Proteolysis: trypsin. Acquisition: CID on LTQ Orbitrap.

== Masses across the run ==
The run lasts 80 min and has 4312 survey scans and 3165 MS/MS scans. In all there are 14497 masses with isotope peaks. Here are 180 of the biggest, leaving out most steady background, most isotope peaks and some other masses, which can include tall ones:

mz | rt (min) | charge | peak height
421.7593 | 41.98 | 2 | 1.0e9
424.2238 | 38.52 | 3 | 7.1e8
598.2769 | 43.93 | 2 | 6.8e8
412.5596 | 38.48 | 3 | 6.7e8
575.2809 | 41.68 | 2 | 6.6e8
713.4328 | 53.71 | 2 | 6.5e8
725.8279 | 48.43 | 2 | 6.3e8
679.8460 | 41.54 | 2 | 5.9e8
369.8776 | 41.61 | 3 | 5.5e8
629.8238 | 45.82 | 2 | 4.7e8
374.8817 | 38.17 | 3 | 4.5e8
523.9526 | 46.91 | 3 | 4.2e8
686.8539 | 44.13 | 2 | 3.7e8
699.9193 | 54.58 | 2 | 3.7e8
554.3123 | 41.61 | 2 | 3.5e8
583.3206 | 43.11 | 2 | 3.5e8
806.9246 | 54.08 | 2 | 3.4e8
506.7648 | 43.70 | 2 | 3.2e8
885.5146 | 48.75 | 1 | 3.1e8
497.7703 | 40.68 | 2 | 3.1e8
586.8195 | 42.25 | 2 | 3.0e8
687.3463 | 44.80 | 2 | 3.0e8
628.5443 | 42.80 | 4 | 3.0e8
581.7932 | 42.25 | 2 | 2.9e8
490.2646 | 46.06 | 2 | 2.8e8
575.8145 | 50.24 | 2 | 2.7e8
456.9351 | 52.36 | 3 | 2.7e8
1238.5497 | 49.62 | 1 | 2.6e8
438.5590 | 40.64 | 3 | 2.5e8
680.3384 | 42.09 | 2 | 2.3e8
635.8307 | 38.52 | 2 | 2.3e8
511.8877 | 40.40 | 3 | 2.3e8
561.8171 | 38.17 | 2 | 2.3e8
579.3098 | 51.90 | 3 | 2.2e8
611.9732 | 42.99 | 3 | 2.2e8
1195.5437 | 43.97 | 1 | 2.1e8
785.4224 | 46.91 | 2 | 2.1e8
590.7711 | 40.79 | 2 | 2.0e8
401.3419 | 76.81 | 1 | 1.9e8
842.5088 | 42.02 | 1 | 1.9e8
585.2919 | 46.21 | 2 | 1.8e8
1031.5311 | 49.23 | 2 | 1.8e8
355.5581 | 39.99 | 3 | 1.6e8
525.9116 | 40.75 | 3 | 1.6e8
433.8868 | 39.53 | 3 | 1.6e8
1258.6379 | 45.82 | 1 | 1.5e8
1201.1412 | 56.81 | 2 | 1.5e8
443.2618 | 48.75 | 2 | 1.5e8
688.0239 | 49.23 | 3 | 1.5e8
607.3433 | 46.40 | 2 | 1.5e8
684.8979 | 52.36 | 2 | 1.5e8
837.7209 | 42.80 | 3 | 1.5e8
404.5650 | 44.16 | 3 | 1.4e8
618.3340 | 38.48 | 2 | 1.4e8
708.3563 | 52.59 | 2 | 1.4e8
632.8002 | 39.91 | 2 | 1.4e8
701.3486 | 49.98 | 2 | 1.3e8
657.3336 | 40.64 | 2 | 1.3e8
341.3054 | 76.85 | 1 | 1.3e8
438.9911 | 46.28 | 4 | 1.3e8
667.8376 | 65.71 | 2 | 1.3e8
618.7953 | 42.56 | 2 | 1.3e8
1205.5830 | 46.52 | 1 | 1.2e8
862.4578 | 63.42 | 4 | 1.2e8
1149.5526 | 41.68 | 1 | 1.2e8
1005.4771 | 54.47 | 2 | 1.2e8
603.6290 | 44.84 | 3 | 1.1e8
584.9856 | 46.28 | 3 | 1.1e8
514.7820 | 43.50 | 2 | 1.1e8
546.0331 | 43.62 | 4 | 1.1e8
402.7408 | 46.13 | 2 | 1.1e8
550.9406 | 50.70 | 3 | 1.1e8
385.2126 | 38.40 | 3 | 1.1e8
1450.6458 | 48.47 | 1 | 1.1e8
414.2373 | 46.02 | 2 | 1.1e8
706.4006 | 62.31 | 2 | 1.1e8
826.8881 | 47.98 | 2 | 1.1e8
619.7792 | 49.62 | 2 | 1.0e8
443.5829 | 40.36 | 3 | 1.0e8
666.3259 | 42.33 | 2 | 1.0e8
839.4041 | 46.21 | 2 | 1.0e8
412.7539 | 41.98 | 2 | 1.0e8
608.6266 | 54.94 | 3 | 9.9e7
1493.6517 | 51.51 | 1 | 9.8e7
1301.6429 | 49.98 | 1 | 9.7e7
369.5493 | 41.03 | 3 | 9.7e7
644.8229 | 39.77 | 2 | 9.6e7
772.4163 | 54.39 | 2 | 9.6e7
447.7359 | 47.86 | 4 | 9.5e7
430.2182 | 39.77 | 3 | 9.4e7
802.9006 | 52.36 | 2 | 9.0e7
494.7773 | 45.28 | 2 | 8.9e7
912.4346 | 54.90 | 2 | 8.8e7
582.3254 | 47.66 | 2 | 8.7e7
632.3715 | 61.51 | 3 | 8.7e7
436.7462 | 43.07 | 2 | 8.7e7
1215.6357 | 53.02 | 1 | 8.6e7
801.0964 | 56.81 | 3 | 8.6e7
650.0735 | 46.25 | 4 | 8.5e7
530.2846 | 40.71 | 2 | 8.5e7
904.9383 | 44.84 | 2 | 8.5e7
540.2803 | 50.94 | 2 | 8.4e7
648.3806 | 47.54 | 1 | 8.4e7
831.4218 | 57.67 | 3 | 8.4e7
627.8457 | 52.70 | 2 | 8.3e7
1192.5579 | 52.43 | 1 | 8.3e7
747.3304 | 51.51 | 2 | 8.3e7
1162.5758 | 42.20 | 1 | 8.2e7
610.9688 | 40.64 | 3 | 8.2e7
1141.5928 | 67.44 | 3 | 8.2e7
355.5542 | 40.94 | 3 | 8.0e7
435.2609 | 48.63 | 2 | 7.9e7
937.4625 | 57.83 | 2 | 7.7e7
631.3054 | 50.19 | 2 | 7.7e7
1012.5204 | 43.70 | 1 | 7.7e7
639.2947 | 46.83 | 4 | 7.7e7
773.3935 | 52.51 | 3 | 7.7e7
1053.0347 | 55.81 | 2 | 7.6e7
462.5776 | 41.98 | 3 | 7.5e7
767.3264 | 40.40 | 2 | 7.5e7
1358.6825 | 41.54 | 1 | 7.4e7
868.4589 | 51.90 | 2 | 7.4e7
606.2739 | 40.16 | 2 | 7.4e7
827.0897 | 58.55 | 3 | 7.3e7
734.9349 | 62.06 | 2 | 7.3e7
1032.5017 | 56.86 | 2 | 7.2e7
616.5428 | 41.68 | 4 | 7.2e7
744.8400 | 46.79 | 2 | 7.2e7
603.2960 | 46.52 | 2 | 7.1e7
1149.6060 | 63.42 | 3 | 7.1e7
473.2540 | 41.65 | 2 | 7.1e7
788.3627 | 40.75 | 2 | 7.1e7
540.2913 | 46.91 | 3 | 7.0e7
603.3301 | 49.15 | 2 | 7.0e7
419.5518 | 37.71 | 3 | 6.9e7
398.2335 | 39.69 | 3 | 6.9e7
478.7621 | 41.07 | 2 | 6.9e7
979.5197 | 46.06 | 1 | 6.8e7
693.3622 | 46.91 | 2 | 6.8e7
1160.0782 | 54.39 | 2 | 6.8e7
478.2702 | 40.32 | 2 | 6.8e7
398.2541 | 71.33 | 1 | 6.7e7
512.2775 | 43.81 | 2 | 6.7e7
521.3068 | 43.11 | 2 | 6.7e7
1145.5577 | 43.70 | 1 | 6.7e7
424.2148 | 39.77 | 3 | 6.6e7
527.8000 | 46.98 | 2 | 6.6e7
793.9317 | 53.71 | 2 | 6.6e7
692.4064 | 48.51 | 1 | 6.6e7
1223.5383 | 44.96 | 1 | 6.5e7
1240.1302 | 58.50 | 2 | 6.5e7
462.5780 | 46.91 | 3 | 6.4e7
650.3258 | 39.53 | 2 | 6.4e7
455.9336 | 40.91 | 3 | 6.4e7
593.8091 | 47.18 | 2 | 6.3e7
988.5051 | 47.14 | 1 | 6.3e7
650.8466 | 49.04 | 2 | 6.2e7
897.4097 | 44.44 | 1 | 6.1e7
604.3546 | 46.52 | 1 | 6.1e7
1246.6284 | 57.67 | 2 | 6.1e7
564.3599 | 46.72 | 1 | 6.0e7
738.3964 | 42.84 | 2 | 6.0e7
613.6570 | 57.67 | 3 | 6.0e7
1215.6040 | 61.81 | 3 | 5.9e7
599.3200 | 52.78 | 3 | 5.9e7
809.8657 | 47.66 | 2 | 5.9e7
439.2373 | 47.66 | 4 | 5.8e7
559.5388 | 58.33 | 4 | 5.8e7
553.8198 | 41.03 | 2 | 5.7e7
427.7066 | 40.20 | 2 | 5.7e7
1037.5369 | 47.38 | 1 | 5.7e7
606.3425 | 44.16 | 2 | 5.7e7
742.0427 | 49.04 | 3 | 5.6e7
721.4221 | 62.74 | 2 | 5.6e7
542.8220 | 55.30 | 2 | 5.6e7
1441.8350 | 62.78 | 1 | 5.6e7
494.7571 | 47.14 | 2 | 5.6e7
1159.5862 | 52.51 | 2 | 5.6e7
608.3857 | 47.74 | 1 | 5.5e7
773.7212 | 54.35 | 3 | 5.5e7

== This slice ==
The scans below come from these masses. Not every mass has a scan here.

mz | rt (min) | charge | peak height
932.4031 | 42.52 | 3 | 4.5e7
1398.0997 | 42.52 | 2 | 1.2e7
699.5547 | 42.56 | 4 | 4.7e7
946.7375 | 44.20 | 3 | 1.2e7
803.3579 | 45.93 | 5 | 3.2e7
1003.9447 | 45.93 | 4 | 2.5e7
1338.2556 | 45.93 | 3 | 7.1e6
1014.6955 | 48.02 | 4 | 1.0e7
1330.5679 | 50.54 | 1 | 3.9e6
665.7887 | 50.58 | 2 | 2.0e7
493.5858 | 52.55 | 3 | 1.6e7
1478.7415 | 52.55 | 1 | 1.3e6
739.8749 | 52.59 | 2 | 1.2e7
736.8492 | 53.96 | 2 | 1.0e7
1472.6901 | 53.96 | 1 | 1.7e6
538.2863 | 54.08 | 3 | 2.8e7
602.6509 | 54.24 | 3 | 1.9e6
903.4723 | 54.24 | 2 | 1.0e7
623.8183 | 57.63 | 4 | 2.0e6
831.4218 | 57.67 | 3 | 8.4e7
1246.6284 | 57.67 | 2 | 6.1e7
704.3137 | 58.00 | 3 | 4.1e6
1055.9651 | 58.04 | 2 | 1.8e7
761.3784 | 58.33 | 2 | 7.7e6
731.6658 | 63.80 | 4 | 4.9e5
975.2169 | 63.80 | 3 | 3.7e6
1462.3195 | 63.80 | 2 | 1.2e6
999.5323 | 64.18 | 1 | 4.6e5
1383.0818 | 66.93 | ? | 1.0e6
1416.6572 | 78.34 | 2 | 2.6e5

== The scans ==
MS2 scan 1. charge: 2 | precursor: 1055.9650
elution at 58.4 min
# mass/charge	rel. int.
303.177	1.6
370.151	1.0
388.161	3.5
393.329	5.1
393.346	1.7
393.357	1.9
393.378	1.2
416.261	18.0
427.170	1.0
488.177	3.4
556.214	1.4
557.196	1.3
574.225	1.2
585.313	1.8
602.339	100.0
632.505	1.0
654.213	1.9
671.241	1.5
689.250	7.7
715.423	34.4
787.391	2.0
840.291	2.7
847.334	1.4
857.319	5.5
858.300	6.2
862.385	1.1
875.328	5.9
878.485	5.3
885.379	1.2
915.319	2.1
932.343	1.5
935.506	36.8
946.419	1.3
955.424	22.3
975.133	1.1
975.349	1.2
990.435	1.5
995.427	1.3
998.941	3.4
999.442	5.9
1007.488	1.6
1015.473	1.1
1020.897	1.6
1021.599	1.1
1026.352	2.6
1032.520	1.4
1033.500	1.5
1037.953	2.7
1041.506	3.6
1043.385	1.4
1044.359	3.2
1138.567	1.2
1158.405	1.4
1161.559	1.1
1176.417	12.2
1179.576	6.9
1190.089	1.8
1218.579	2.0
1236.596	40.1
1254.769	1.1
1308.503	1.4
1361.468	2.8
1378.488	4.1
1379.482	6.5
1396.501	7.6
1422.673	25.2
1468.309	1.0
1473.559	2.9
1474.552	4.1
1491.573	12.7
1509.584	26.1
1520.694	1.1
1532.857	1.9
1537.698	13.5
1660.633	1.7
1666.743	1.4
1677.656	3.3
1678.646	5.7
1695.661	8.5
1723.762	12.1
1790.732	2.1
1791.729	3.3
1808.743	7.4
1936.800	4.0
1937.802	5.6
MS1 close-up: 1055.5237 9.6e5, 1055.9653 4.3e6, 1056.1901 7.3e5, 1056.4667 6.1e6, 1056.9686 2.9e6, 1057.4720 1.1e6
Possible identities:
  NSWGEDWGEDGYIWIQR | very high
Assigned peaks:
ion	m/z
y2	303.177
b3-18	370.151
b3	388.161
y3	416.261
b4-18	427.170
internal WGED	488.177
b5-18	556.214
b5-17	557.196
b5	574.225
y4-17	585.313
y4	602.339
b6-18	671.241
b6	689.250
y5	715.423
a7	847.334
b7-18	857.319
b7-17	858.300
y14(2+)	862.385
b7	875.328
y6	878.485
b8-17	915.319
b8	932.343
y7	935.506
y15-18(2+)	946.419
y15(2+)	955.424
y16-17(2+)	990.435
y16(2+)	998.941
y16(2+) isotope	999.442
y8-18	1032.520
y8-17	1033.500
b9-18	1043.385
b9-17	1044.359
b10-18	1158.405
y9-18	1161.559
b10	1176.417
y9	1179.576
y10-18	1218.579
y10	1236.596
b12-18	1378.488
b12-17	1379.482
b12	1396.501
y11	1422.673
b13-18	1491.573
b13	1509.584
y12	1537.698
y13	1666.743
b14-18	1677.656
b14-17	1678.646
b14	1695.661
y14	1723.762
b15-18	1790.732
b15-17	1791.729
b15	1808.743
b16	1936.800
b16 isotope	1937.802

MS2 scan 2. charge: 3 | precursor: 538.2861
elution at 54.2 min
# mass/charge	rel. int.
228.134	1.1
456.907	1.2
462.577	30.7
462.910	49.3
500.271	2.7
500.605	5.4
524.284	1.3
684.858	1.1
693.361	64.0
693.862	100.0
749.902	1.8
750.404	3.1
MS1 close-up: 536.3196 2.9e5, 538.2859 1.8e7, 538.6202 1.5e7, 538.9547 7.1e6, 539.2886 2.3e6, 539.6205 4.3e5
Possible identities: unassigned

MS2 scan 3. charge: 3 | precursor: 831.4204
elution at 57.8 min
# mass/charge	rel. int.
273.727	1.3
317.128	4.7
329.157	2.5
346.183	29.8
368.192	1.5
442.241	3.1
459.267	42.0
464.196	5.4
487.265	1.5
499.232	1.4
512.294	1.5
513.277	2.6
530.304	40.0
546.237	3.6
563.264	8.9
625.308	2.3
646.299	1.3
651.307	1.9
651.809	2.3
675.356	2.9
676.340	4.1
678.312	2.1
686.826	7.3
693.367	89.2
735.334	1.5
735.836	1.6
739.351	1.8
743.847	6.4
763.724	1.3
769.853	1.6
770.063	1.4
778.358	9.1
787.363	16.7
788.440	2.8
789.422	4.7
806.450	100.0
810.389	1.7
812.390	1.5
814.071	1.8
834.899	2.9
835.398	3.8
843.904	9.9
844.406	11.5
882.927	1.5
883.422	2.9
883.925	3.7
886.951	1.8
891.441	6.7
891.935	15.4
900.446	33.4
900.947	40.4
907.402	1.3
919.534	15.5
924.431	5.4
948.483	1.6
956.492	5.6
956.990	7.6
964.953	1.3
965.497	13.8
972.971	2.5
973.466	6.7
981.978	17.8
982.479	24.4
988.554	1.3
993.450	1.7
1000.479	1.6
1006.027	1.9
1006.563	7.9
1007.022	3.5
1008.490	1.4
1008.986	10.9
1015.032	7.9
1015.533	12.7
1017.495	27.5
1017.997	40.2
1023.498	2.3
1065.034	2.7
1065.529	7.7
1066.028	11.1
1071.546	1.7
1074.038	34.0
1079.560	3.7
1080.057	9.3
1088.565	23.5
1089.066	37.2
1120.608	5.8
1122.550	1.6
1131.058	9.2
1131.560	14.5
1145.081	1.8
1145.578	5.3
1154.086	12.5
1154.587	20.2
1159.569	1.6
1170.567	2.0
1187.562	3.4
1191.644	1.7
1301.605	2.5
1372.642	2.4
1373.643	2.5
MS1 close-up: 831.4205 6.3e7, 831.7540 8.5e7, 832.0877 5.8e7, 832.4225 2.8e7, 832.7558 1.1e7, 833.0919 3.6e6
Possible identities:
  NAMFVPHYNLNANSIIYALNGR | very high
Assigned peaks:
ion	m/z
b3	317.128
y3-17	329.157
y3	346.183
y4-17	442.241
y4	459.267
b4	464.196
y5-17	513.277
y5	530.304
b5-17	546.237
b5	563.264
internal PHYNL	625.308
b11(2+)	651.307
b11(2+) isotope	651.809
y6-17	676.340
b12-17(2+)	678.312
b12(2+)	686.826
y6	693.367
b13-17(2+)	735.334
b13-17(2+) isotope	735.836
internal PHYNLN	739.351
b13(2+)	743.847
b14-18(2+)	778.358
b14(2+)	787.363
y7-17	789.422
y7	806.450
b15-18(2+)	834.899
b15-17(2+)	835.398
b15(2+)	843.904
b15(2+) isotope	844.406
b16-18(2+)	891.441
b16-17(2+)	891.935
b16(2+)	900.446
b16(2+) isotope	900.947
y8	919.534
y17-18(2+)	956.492
y17-17(2+)	956.990
y17(2+)	965.497
b17-18(2+)	972.971
b17-17(2+)	973.466
b17(2+)	981.978
b17(2+) isotope	982.479
y9-18	988.554
y18-18(2+)	1006.027
y9	1006.563
b18-18(2+)	1008.490
b18-17(2+)	1008.986
y18(2+)	1015.032
y18(2+) isotope	1015.533
b18(2+)	1017.495
b18(2+) isotope	1017.997
b19-18(2+)	1065.034
b19-17(2+)	1065.529
b19-17(2+) isotope	1066.028
b19(2+)	1074.038
y19-18(2+)	1079.560
y19-17(2+)	1080.057
y19(2+)	1088.565
y19(2+) isotope	1089.066
y10	1120.608
b20-17(2+)	1122.550
b20(2+)	1131.058
b20(2+) isotope	1131.560
y20-18(2+)	1145.081
y20-17(2+)	1145.578
y20(2+)	1154.086
y20(2+) isotope	1154.587
b21(2+)	1159.569
b10	1187.562
y11	1191.644
b11	1301.605
b12	1372.642
b12 isotope	1373.643

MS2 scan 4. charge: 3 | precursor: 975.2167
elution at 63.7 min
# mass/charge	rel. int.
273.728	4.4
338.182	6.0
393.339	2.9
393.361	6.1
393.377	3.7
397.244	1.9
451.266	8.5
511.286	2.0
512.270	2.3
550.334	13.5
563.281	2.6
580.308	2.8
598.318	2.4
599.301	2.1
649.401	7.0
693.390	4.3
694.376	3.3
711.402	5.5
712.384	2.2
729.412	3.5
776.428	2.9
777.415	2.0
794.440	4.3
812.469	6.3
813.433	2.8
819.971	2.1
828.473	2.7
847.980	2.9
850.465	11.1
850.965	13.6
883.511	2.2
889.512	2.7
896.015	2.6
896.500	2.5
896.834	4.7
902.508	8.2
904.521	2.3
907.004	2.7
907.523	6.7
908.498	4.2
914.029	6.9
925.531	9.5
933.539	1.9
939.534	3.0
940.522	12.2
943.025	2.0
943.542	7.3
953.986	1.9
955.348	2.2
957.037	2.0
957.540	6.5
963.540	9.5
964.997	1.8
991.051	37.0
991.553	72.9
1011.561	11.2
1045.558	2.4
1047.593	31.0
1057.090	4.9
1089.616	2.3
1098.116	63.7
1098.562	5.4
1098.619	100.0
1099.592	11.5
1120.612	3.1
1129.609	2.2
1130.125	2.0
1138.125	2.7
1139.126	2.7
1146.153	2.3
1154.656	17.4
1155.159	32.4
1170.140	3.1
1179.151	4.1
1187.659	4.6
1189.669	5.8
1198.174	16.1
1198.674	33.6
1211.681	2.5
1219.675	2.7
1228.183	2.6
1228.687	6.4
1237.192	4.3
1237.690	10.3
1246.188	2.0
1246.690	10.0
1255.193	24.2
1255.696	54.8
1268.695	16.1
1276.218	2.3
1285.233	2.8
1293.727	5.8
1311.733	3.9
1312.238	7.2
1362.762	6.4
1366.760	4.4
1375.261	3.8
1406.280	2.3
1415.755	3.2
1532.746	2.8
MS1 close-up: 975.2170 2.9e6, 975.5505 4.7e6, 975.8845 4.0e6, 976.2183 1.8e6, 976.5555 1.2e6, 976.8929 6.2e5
Possible identities:
  ISTLNSLTLPALRQFGLSAQYVVLYR | very high
Assigned peaks:
ion	m/z
y2	338.182
b4-18	397.244
y3	451.266
b5-18	511.286
b5-17	512.270
y4	550.334
b6-18	598.318
b6-17	599.301
y5	649.401
b7-18	711.402
b7-17	712.384
b7	729.412
y6	812.469
b8-17	813.433
b15-17(2+)	819.971
b15(2+)	828.473
b16-18(2+)	847.980
y14(2+)	850.465
y14(2+) isotope	850.965
b17-18(2+)	904.521
y15(2+)	907.004
b9-18	925.531
y7	940.522
b9	943.542
b18(2+)	957.037
y17(2+)	991.051
y17(2+) isotope	991.553
y8	1011.561
y18(2+)	1047.593
y19-17(2+)	1089.616
y19(2+)	1098.116
y19(2+) isotope	1098.619
b21-17(2+)	1129.609
b21(2+)	1138.125
y20-17(2+)	1146.153
y20(2+)	1154.656
y20(2+) isotope	1155.159
b22-17(2+)	1179.151
b22(2+)	1187.659
y21-17(2+)	1189.669
y21(2+)	1198.174
y21(2+) isotope	1198.674
y10	1211.681
b23-18(2+)	1228.183
b23-17(2+)	1228.687
b23(2+)	1237.192
b23(2+) isotope	1237.690
y22-18(2+)	1246.188
y22-17(2+)	1246.690
y22(2+)	1255.193
y22(2+) isotope	1255.696
y11	1268.695
b24-17(2+)	1285.233
b24(2+)	1293.727
y23(2+)	1311.733
y23(2+) isotope	1312.238
b25-17(2+)	1366.760
b25(2+)	1375.261
y12	1415.755

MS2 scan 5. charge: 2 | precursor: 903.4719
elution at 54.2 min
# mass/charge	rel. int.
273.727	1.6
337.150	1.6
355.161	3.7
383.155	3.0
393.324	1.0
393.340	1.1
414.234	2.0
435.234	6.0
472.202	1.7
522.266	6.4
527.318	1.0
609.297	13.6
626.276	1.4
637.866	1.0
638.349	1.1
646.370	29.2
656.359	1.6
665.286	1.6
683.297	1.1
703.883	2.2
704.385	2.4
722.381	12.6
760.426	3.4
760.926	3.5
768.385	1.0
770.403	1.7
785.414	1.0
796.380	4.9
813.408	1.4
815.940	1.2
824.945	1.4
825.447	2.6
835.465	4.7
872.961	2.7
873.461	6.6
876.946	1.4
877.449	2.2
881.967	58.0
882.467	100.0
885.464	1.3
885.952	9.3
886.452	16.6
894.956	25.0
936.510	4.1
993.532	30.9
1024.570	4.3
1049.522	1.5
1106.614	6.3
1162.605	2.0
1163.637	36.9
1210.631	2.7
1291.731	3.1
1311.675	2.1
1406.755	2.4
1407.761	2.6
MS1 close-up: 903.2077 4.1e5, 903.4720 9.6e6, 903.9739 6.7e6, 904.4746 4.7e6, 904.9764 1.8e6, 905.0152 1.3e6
Possible identities:
  [Carbamyl]-NELDKGIGTIISSPYR | high
Assigned peaks:
ion	m/z
b3-17	383.155
internal LDKG	414.234
y3	435.234
y4	522.266
y5	609.297
b5-17	626.276
y12(2+)	646.370
b6-17	683.297
y13(2+)	703.883
y13(2+) isotope	704.385
y6	722.381
y14(2+)	760.426
y14(2+) isotope	760.926
a7	785.414
b7-17	796.380
b7	813.408
y15-18(2+)	815.940
y15(2+)	824.945
y15(2+) isotope	825.447
y7	835.465
prec-17(2+)	894.956
y8	936.510
y9	993.532
y10	1106.614
y11	1163.637
y12	1291.731
y13	1406.755
y13 isotope	1407.761

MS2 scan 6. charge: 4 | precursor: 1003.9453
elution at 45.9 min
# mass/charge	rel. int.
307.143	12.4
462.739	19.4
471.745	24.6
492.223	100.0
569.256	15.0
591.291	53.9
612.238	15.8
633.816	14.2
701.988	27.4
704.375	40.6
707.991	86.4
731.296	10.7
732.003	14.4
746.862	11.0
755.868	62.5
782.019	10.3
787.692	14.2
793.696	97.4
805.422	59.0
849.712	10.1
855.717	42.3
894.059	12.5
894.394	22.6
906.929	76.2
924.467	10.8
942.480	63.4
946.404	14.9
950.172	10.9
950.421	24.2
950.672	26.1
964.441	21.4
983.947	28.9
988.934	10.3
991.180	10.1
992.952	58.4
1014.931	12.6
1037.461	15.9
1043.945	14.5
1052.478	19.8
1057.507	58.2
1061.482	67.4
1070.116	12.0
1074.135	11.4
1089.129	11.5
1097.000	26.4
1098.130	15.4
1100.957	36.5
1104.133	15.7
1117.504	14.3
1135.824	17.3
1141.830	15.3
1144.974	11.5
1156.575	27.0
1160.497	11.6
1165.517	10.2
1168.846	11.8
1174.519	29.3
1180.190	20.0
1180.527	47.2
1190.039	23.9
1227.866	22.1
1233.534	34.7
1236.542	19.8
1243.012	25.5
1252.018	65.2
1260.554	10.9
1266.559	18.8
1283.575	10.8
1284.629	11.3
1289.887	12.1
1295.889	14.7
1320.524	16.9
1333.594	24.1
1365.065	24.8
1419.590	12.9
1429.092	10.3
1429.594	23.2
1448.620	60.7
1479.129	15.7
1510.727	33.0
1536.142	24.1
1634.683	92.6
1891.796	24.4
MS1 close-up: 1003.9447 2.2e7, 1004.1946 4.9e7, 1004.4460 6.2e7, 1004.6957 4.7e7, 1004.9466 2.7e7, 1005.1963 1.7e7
Possible identities:
  TNVC[Carbamidomethyl]GMIQGTRDDADWAHGDSSQPEQVDHTLVGQC[Carbamidomethyl]K | very high
Assigned peaks:
ion	m/z
y2	307.143
y8-18(2+)	462.739
y8(2+)	471.745
y4	492.223
internal PEQVD	569.256
y5	591.291
y11-18(2+)	633.816
y6	704.375
y19(3+)	707.991
y13-18(2+)	746.862
y13(2+)	755.868
y21(3+)	793.696
y7	805.422
y23(3+)	855.717
y24(3+)	894.059
y24(3+) isotope	894.394
y16(2+)	906.929
y8-18	924.467
y8	942.480
b17(2+)	946.404
y34(4+)	950.172
y34(4+) isotope	950.421
y34(4+) 2nd isotope	950.672
y17(2+)	964.441
y18-18(2+)	983.947
y18(2+)	992.952
b18(2+)	1014.931
y19-18(2+)	1052.478
y9	1057.507
y19(2+)	1061.482
b29(3+)	1070.116
y20(2+)	1097.000
b20(2+)	1100.957
y30(3+)	1117.504
y10	1156.575
b32(3+)	1174.519
y32(3+)	1180.190
y32(3+) isotope	1180.527
y21(2+)	1190.039
y33(3+)	1233.534
b23-18(2+)	1243.012
b23(2+)	1252.018
y34(3+)	1266.559
y11	1284.629
b12	1333.594
b25(2+)	1365.065
b26(2+)	1429.092
b26(2+) isotope	1429.594
b13	1448.620
y13	1510.727
b28(2+)	1536.142
b15	1634.683
b17	1891.796

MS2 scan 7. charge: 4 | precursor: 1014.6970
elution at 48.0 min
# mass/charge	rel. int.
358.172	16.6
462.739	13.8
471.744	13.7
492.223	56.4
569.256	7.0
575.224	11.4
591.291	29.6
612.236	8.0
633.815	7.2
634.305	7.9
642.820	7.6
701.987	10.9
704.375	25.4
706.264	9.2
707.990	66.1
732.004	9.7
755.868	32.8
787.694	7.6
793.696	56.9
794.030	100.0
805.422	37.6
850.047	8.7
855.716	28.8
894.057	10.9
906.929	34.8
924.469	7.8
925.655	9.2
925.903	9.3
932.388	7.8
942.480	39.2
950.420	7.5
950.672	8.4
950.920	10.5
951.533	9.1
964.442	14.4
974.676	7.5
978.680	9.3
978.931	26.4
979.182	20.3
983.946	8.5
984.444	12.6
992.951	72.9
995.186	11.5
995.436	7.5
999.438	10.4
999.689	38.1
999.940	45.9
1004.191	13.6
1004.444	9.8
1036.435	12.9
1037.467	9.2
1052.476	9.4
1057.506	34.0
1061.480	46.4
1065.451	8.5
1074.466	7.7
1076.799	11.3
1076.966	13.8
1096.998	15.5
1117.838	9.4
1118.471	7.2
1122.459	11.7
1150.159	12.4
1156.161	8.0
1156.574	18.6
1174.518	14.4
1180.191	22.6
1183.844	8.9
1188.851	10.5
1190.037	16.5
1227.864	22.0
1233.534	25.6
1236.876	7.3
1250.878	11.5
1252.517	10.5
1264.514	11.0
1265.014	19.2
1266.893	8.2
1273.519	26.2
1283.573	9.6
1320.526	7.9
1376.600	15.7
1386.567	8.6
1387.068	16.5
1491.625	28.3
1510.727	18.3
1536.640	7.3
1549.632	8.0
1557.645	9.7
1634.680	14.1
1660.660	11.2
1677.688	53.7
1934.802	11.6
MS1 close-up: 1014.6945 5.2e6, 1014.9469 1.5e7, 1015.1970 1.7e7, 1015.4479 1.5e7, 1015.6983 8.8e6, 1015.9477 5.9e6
Possible identities: unidentified

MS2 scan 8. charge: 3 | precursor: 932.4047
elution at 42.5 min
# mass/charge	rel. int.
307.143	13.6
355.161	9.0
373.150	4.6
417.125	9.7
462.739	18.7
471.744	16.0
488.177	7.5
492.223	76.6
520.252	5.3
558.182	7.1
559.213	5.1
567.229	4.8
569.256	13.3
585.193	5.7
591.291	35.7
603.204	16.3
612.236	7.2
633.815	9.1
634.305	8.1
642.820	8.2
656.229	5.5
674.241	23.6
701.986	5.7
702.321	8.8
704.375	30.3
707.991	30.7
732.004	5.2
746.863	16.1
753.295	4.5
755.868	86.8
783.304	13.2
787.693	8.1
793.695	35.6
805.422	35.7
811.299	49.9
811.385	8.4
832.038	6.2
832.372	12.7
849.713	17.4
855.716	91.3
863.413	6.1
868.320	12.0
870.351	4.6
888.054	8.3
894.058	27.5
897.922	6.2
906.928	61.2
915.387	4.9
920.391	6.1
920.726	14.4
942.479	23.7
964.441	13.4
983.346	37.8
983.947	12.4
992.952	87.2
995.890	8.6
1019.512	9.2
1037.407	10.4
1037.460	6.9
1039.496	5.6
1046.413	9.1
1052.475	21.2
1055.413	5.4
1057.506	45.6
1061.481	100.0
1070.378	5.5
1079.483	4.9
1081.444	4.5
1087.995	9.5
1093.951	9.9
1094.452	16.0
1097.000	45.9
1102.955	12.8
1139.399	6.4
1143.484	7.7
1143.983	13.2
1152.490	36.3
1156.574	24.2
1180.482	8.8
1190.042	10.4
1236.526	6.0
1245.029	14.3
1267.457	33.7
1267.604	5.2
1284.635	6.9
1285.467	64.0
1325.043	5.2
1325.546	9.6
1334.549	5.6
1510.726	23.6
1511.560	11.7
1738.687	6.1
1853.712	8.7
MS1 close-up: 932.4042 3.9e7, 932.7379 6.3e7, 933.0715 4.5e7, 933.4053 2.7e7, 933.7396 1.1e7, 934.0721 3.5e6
Relative to scan 6, this peptide measures about 1217.56 Da lighter. The peaks in common include that scan's y16(2+), y17(2+), y18(2+), y19(2+), y20(2+), y21(2+), y23(3+) and y24(3+). Moved by the same mass: that scan's b15 to 417.125 (b4 here), b17 to 674.241 (b6 here).
Possible identities:
  DDADWAHGDSSQPEQVDHTLVGQC[Carbamidomethyl]K | very high
Assigned peaks:
ion	m/z
y2	307.143
internal QPE	355.161
internal ADW	373.150
b4	417.125
y8-18(2+)	462.739
y8(2+)	471.744
internal DADW	488.177
y4	492.223
y9-18(2+)	520.252
internal PEQVD	569.256
b5-18	585.193
y5	591.291
b5	603.204
y11-18(2+)	633.815
y11-17(2+)	634.305
y11(2+)	642.820
b6-18	656.229
b6	674.241
y6	704.375
y13-18(2+)	746.863
y13(2+)	755.868
a7	783.304
y7	805.422
b7	811.299
y14-17(2+)	811.385
y22(3+)	832.038
y22(3+) isotope	832.372
y23(3+)	855.716
y15(2+)	863.413
b8	868.320
y24(3+)	894.058
y16-18(2+)	897.922
y16(2+)	906.928
y8	942.479
y17(2+)	964.441
b9	983.346
y18-18(2+)	983.947
y18(2+)	992.952
b18(2+)	995.890
b19-18(2+)	1037.407
y9-18	1039.496
b19(2+)	1046.413
y19-18(2+)	1052.475
y9	1057.506
y19(2+)	1061.481
b10	1070.378
y20-18(2+)	1087.995
b20-18(2+)	1093.951
b20-17(2+)	1094.452
y20(2+)	1097.000
b20(2+)	1102.955
b11-18	1139.399
b21-18(2+)	1143.484
b21-17(2+)	1143.983
b21(2+)	1152.490
y10	1156.574
y21(2+)	1190.042
b23-17(2+)	1236.526
b23(2+)	1245.029
b12-18	1267.457
y11-17	1267.604
y11	1284.635
b12	1285.467
b24(2+)	1325.043
b24(2+) isotope	1325.546
y13	1510.726
b14	1511.560
b16	1738.687
b17	1853.712

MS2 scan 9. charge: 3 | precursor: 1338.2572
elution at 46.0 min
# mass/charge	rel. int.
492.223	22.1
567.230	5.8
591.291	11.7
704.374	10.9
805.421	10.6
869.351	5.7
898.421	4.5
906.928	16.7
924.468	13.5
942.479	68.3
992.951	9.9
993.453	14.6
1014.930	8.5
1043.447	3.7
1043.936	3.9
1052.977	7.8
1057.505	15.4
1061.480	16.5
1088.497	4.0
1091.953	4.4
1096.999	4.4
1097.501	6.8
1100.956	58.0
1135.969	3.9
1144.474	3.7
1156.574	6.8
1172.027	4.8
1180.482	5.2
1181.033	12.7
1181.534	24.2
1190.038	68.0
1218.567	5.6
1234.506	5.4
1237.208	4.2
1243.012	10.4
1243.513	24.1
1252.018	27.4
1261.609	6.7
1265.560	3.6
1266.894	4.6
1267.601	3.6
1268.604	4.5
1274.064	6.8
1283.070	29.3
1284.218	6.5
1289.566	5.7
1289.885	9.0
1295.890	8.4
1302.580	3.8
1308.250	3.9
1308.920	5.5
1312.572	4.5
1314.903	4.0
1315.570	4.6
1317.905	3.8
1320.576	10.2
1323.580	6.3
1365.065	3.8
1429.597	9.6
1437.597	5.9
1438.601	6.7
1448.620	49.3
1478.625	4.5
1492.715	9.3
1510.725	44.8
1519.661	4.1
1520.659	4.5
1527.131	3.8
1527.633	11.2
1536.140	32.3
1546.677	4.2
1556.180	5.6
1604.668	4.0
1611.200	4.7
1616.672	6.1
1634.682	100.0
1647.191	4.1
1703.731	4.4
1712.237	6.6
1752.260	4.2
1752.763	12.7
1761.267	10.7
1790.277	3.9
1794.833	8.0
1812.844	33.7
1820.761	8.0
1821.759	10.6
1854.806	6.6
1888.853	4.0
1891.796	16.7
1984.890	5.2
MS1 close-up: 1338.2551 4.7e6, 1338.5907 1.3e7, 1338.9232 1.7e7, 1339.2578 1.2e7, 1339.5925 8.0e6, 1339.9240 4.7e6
The same neutral mass as scan 6, at another charge and at about the same time. Recurring here: that scan's y9, y10, y13, y16(2+), y18(2+), y19(2+), y20(2+) and y21(2+).
Possible identities:
  TNVC[Carbamidomethyl]GMIQGTRDDADWAHGDSSQPEQVDHTLVGQC[Carbamidomethyl]K | very high
Assigned peaks:
ion	m/z
y4	492.223
y5	591.291
y6	704.374
y7	805.421
y16-17(2+)	898.421
y16(2+)	906.928
y8-18	924.468
y8	942.479
y18(2+)	992.951
y18(2+) isotope	993.453
b18(2+)	1014.930
b19(2+)	1043.447
y9	1057.505
y19(2+)	1061.480
b20-18(2+)	1091.953
y20(2+)	1096.999
y20(2+) isotope	1097.501
b20(2+)	1100.956
b21-17(2+)	1135.969
b21(2+)	1144.474
y10	1156.574
y21-18(2+)	1181.033
y21-17(2+)	1181.534
y21(2+)	1190.038
b11	1218.567
b23-18(2+)	1243.012
b23-17(2+)	1243.513
b23(2+)	1252.018
y11-17	1267.601
y11-17 isotope	1268.604
y23-18(2+)	1274.064
y23(2+)	1283.070
b25(2+)	1365.065
b13	1448.620
b27(2+)	1478.625
y13-18	1492.715
y13	1510.725
b14	1519.661
b14 isotope	1520.659
b28-18(2+)	1527.131
b28-17(2+)	1527.633
b28(2+)	1536.140
y28-17(2+)	1546.677
b29(2+)	1604.668
b15-18	1616.672
b15	1634.682
b32-18(2+)	1752.260
b32-17(2+)	1752.763
b32(2+)	1761.267
y16-18	1794.833
y16	1812.844
b16	1820.761
b16 isotope	1821.759
b17	1891.796
y18	1984.890

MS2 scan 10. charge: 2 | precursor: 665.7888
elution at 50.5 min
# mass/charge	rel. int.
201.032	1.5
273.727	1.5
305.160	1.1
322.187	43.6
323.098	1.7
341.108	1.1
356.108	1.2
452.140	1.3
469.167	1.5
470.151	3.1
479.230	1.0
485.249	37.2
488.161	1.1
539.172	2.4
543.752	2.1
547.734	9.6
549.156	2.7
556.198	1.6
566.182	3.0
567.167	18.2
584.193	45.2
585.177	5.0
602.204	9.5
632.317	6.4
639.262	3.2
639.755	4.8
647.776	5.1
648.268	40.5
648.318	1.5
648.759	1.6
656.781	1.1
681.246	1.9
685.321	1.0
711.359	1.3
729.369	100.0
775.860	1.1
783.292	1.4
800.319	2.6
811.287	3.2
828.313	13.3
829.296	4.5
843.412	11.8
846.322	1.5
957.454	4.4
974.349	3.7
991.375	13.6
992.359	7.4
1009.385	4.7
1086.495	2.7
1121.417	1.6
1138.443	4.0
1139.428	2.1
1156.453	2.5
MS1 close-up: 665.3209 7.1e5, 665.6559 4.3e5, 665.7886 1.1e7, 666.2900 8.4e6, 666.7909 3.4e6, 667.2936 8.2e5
Possible identities:
  EDENNPFYFR | very high
Assigned peaks:
ion	m/z
y2-17	305.160
y2	322.187
b3-18	356.108
b4-18	470.151
y7(2+)	479.230
y3	485.249
b4	488.161
y8(2+)	543.752
b5-18	584.193
b5-17	585.177
b5	602.204
y4	632.317
prec-18(2+)	656.781
b6-18	681.246
y5	729.369
b7-18	828.313
b7-17	829.296
y6	843.412
b7	846.322
y7	957.454
b8-18	991.375
b8-17	992.359
b8	1009.385
y8	1086.495
b9-18	1138.443
b9-17	1139.428
b9	1156.453

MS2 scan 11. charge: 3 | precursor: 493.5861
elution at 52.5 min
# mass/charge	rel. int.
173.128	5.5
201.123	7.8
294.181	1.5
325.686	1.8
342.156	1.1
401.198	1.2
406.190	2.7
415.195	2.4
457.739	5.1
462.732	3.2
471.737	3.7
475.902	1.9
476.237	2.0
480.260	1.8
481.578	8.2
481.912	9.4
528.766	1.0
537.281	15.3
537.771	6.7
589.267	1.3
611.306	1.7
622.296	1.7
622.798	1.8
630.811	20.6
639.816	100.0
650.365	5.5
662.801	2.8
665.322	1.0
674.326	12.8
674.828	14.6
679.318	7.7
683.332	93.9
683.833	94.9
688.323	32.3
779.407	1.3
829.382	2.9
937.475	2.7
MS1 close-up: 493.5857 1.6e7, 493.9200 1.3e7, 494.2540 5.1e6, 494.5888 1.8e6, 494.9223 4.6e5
Possible identities:
  LSGFHGTELGWFK | very high
Assigned peaks:
ion	m/z
a2	173.128
b2	201.123
y2	294.181
y5(2+)	325.686
internal GFH	342.156
b8-18(2+)	406.190
b8(2+)	415.195
b9-18(2+)	462.732
b9(2+)	471.737
y3	480.260
y9-18(2+)	528.766
y4	537.281
y9(2+)	537.771
y10(2+)	611.306
y11-18(2+)	630.811
y11(2+)	639.816
y5	650.365
y12-18(2+)	674.326
y12-18(2+) isotope	674.828
y12(2+)	683.332
y12(2+) isotope	683.833
y6	779.407
b8	829.382
y8	937.475

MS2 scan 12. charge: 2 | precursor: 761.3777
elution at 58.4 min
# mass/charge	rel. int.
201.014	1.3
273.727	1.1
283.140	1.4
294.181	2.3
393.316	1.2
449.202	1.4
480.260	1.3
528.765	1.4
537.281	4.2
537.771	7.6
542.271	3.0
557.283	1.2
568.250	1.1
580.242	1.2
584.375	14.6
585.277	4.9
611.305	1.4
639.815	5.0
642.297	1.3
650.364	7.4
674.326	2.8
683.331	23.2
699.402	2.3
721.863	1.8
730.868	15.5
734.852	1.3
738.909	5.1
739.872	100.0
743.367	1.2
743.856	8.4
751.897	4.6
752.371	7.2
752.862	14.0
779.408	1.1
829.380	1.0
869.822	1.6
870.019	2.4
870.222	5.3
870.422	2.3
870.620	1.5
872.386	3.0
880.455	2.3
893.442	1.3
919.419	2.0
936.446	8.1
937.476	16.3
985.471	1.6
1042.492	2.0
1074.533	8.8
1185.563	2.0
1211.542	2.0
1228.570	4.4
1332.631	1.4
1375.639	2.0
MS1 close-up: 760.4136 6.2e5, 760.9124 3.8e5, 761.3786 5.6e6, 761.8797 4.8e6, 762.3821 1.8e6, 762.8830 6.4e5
Compared with scan 11, the neutral mass is about 43.00 Da heavier. The peaks in common include that scan's y4, y5, y6, y8, y9(2+), y10(2+), y11(2+) and y12(2+). Shifted by that mass: that scan's b8 to 872.386.
Possible identities:
  [Carbamyl]-LSGFHGTELGWFK | high
Assigned peaks:
ion	m/z
b3-18	283.140
y2	294.181
y3	480.260
y9-18(2+)	528.765
y4	537.281
y9(2+)	537.771
a5	557.283
b5	585.277
y10(2+)	611.305
y11(2+)	639.815
b6	642.297
y5	650.364
y12-18(2+)	674.326
y12(2+)	683.331
prec-18(2+)	752.371
prec-17(2+)	752.862
y6	779.408
b8	872.386
y7	880.455
y8	937.476
b9	985.471
b10	1042.492
y9	1074.533
b11	1228.570
b12	1375.639

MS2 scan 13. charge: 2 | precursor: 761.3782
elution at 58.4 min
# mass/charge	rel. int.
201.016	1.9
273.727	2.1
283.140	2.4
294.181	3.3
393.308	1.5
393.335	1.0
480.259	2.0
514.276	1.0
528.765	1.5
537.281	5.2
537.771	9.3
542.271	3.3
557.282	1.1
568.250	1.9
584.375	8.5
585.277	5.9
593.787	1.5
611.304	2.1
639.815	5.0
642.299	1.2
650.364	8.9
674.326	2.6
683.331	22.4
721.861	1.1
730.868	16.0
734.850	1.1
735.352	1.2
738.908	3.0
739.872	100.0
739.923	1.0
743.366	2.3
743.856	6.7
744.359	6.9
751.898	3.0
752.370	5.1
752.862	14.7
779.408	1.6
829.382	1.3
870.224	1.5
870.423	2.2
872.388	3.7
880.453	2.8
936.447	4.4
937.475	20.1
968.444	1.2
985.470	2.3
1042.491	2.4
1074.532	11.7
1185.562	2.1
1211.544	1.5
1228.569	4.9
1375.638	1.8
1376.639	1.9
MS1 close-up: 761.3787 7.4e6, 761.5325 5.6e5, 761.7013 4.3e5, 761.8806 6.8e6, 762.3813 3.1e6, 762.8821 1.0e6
Same precursor as scan 12 and at about the same time. The peaks in common include scan 12's y6, y7, y8, y9, y9(2+), y10(2+), y11(2+) and y12(2+).
Possible identities:
  [Carbamyl]-LSGFHGTELGWFK | high
Assigned peaks:
ion	m/z
b3-18	283.140
y2	294.181
y3	480.259
y9-18(2+)	528.765
y4	537.281
y9(2+)	537.771
a5	557.282
b5	585.277
y10(2+)	611.304
y11(2+)	639.815
b6	642.299
y5	650.364
y12-18(2+)	674.326
y12(2+)	683.331
prec-18(2+)	752.370
prec-17(2+)	752.862
y6	779.408
b8	872.388
y7	880.453
y8	937.475
b9	985.470
b10	1042.491
y9	1074.532
b11	1228.569
b12	1375.638
b12 isotope	1376.639

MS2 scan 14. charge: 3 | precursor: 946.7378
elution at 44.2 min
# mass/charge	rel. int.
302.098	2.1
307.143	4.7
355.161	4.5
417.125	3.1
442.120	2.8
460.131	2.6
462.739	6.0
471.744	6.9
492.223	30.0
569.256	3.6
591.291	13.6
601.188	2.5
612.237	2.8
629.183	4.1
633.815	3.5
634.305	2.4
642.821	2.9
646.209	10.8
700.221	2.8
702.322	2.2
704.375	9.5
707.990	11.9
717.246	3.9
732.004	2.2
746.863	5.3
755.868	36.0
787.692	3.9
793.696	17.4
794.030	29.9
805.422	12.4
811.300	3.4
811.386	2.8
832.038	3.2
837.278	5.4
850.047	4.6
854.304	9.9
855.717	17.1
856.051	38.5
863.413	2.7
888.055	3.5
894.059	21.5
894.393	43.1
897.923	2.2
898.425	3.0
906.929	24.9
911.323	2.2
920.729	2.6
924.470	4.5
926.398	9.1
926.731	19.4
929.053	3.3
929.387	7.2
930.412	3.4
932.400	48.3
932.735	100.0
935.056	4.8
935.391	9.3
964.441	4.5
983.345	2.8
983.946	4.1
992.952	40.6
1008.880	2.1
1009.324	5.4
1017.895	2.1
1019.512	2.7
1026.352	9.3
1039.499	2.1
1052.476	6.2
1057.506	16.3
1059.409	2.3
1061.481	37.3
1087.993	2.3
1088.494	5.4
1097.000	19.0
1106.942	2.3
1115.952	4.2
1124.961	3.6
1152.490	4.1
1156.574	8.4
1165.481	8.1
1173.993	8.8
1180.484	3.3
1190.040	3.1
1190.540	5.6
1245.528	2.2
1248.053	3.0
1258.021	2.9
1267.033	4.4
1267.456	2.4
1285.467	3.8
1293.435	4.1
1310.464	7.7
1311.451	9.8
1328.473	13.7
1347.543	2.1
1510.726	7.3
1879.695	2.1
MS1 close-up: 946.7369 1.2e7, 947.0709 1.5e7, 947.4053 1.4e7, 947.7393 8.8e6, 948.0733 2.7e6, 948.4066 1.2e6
Possible identities: unknown

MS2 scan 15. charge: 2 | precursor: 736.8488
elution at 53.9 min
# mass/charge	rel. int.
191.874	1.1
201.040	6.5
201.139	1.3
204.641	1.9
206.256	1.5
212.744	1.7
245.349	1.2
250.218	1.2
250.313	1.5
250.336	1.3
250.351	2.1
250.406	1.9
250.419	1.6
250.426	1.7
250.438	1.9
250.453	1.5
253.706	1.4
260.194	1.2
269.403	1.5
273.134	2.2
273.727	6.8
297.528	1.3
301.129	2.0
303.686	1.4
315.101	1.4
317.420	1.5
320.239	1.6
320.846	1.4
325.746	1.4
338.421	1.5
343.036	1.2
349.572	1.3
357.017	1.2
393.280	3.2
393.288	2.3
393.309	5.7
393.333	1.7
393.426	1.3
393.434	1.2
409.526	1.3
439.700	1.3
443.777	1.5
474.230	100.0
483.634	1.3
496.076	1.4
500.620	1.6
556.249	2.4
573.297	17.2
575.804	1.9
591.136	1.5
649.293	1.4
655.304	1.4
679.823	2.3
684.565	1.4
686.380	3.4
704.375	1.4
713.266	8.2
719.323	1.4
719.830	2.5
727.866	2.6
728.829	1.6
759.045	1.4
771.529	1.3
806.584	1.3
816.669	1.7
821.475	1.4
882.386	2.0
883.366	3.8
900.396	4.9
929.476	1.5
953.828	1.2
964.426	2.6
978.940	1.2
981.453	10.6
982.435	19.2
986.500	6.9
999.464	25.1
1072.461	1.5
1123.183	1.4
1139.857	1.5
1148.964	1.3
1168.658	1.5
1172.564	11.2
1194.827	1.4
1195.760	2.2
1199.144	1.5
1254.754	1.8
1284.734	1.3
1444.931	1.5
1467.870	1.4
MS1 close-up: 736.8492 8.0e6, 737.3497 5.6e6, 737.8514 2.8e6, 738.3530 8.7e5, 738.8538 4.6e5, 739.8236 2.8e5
Possible identities:
  NWGEGWGLVPSDR | very high
Assigned peaks:
ion	m/z
a2	273.134
b2	301.129
y4	474.230
y5	573.297
y12(2+)	679.823
y6	686.380
b6-17	713.266
b8-18	882.386
b8-17	883.366
b8	900.396
y8	929.476
b9-18	981.453
b9-17	982.435
y9	986.500
b9	999.464
y11	1172.564

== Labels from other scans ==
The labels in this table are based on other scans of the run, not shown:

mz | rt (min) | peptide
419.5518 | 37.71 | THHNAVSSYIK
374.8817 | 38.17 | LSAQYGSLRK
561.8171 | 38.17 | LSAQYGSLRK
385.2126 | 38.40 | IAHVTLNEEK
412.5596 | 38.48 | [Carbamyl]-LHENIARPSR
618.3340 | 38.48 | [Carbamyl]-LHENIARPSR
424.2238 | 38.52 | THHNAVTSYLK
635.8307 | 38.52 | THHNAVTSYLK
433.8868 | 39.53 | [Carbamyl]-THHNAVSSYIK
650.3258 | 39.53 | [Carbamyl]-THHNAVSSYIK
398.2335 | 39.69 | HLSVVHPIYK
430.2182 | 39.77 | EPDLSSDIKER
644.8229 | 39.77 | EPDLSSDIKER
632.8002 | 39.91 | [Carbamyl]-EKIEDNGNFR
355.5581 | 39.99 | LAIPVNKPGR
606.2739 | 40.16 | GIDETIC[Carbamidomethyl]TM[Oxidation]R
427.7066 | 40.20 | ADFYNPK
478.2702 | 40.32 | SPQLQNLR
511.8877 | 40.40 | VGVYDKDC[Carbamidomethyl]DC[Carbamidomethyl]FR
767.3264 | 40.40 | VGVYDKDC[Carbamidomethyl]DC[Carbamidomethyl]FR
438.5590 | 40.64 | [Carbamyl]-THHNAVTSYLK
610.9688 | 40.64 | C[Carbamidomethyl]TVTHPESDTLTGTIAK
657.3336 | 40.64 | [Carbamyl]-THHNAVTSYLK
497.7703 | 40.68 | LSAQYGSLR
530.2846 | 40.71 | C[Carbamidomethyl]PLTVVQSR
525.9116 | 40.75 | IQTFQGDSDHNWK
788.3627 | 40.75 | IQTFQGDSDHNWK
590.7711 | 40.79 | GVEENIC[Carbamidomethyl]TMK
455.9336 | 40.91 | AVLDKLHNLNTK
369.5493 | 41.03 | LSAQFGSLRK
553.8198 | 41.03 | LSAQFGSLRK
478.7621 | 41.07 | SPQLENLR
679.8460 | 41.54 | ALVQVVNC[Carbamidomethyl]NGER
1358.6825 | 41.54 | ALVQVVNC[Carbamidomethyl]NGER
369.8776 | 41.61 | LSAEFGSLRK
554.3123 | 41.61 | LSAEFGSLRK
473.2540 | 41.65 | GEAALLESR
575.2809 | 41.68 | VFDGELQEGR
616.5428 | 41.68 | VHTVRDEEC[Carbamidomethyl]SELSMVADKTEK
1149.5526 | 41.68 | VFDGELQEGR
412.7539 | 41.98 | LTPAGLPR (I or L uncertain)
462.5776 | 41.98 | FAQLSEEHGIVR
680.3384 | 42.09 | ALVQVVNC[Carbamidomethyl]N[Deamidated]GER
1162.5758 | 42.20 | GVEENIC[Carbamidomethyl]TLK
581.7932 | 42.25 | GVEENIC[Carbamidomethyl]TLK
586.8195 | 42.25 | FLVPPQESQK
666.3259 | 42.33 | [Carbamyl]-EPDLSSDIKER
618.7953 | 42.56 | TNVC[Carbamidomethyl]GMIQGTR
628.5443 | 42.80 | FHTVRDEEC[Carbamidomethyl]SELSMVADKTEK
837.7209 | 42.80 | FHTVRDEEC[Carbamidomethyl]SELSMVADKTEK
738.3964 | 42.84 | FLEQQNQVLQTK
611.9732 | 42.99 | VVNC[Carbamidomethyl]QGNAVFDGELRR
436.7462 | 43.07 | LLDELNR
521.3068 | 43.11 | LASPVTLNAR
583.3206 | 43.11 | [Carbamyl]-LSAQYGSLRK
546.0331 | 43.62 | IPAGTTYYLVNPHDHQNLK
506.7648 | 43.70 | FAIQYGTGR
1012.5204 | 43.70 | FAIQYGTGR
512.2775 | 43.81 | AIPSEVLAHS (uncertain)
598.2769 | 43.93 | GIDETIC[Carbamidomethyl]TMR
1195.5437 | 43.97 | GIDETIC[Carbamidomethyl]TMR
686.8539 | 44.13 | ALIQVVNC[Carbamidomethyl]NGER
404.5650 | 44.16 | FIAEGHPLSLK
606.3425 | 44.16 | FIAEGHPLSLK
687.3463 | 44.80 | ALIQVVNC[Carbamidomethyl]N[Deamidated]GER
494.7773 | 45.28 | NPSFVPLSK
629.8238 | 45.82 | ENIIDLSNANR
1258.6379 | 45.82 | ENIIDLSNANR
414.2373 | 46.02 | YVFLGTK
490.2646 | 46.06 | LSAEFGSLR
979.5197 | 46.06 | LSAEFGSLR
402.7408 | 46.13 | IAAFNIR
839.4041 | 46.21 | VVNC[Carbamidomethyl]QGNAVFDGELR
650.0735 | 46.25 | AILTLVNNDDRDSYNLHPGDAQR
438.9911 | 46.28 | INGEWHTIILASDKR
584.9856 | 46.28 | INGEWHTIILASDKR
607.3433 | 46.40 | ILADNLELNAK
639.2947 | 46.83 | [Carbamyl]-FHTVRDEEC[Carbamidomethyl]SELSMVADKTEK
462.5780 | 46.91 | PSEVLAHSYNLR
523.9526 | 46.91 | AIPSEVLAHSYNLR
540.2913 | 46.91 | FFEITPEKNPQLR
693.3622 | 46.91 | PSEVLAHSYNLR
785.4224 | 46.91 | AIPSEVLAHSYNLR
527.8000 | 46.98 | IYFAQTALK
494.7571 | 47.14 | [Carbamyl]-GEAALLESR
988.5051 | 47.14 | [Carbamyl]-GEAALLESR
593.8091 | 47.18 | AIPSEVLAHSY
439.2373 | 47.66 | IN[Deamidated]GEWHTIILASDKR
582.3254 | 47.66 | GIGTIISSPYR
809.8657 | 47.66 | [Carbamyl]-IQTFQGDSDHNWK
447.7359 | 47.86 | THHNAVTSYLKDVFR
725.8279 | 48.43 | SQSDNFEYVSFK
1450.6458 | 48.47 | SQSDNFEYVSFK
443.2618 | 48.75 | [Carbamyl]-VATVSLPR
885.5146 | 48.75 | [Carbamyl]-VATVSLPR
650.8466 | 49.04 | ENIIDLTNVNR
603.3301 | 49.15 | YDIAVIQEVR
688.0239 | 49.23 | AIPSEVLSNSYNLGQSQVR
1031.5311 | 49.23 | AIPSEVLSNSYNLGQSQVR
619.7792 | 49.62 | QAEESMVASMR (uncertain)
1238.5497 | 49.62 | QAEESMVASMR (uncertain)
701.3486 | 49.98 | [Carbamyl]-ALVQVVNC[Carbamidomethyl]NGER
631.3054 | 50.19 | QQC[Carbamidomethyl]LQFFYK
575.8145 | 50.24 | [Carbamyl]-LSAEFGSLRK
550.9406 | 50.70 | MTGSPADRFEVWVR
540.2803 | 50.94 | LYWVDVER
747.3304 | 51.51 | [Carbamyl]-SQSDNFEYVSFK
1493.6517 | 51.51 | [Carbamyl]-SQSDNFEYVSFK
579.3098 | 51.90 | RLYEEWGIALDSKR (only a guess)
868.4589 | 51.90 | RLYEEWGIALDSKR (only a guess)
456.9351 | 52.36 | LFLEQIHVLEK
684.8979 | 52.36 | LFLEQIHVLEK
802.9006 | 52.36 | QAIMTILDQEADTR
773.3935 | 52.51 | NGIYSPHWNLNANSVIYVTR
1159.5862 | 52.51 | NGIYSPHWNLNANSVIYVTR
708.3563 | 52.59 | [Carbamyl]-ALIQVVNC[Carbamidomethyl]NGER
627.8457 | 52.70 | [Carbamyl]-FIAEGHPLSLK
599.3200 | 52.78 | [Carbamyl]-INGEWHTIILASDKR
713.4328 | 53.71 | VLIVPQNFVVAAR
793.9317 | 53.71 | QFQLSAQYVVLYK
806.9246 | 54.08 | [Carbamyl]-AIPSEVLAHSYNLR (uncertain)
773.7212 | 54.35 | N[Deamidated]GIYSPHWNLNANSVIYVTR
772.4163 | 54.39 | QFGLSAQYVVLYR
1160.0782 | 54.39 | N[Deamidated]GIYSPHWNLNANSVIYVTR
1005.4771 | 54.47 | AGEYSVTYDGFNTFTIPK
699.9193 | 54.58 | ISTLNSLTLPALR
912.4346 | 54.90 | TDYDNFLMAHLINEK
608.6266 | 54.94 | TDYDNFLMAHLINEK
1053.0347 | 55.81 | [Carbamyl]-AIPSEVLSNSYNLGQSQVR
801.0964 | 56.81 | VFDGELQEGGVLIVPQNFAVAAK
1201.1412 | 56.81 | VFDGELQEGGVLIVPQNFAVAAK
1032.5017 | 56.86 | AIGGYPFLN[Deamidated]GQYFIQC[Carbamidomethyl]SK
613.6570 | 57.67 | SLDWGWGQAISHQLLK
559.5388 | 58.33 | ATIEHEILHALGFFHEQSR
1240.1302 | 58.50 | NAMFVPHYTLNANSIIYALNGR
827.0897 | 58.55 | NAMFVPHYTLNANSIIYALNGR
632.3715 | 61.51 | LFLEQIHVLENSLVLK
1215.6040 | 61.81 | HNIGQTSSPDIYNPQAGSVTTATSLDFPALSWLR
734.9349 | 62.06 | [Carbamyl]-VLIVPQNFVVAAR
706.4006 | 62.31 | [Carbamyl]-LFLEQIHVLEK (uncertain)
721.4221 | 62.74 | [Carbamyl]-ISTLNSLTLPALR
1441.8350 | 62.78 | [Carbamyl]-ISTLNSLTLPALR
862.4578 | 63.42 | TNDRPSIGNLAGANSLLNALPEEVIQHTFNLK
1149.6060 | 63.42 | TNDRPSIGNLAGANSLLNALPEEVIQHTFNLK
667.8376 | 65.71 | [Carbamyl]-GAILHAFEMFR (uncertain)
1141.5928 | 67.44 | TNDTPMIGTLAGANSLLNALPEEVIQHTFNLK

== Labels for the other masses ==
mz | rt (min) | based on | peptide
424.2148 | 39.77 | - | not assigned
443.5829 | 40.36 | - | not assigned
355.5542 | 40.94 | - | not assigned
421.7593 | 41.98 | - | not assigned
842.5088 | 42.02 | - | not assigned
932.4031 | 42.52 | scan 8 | DDADWAHGDSSQPEQVDHTLVGQC[Carbamidomethyl]K
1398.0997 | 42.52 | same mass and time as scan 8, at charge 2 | DDADWAHGDSSQPEQVDHTLVGQC[Carbamidomethyl]K
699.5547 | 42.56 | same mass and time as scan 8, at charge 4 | DDADWAHGDSSQPEQVDHTLVGQC[Carbamidomethyl]K
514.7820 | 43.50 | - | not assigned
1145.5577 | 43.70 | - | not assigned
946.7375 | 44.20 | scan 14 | not assigned
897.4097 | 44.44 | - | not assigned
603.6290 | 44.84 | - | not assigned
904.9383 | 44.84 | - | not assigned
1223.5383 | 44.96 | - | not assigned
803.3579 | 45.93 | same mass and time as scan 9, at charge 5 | TNVC[Carbamidomethyl]GMIQGTRDDADWAHGDSSQPEQVDHTLVGQC[Carbamidomethyl]K
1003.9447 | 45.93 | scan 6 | TNVC[Carbamidomethyl]GMIQGTRDDADWAHGDSSQPEQVDHTLVGQC[Carbamidomethyl]K
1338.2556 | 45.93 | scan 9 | TNVC[Carbamidomethyl]GMIQGTRDDADWAHGDSSQPEQVDHTLVGQC[Carbamidomethyl]K
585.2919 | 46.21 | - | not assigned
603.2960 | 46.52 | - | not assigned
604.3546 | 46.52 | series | probably a PEG-type polymer or detergent, in a series 44.026 Da apart in neutral mass
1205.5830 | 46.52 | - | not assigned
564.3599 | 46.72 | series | probably a PEG-type polymer or detergent, in a series 44.026 Da apart in neutral mass
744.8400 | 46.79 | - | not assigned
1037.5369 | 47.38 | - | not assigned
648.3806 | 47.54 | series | probably a PEG-type polymer or detergent, in a series 44.026 Da apart in neutral mass
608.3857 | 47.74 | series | probably a PEG-type polymer or detergent, in a series 44.026 Da apart in neutral mass
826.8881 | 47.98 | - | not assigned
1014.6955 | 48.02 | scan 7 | not assigned
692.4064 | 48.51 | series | probably a PEG-type polymer or detergent, in a series 44.026 Da apart in neutral mass
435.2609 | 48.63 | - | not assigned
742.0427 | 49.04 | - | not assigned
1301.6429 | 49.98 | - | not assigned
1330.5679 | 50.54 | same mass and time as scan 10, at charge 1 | EDENNPFYFR
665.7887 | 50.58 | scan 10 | EDENNPFYFR
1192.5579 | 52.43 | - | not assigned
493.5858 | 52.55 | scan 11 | LSGFHGTELGWFK
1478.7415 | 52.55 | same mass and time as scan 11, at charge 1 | LSGFHGTELGWFK
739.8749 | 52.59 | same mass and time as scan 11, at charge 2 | LSGFHGTELGWFK
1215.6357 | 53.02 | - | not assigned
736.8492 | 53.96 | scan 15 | NWGEGWGLVPSDR
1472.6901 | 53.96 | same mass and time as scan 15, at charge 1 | NWGEGWGLVPSDR
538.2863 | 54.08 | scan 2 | not assigned
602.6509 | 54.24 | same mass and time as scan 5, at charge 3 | [Carbamyl]-NELDKGIGTIISSPYR
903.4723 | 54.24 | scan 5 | [Carbamyl]-NELDKGIGTIISSPYR
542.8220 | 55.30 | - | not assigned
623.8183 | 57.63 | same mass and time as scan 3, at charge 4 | NAMFVPHYNLNANSIIYALNGR
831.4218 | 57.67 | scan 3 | NAMFVPHYNLNANSIIYALNGR
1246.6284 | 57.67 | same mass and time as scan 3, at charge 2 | NAMFVPHYNLNANSIIYALNGR
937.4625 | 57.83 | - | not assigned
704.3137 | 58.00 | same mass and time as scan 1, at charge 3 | NSWGEDWGEDGYIWIQR
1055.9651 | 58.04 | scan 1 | NSWGEDWGEDGYIWIQR
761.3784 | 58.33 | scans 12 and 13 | [Carbamyl]-LSGFHGTELGWFK
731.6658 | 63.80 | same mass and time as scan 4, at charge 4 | ISTLNSLTLPALRQFGLSAQYVVLYR
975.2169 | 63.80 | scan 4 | ISTLNSLTLPALRQFGLSAQYVVLYR
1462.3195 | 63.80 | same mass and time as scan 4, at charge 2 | ISTLNSLTLPALRQFGLSAQYVVLYR
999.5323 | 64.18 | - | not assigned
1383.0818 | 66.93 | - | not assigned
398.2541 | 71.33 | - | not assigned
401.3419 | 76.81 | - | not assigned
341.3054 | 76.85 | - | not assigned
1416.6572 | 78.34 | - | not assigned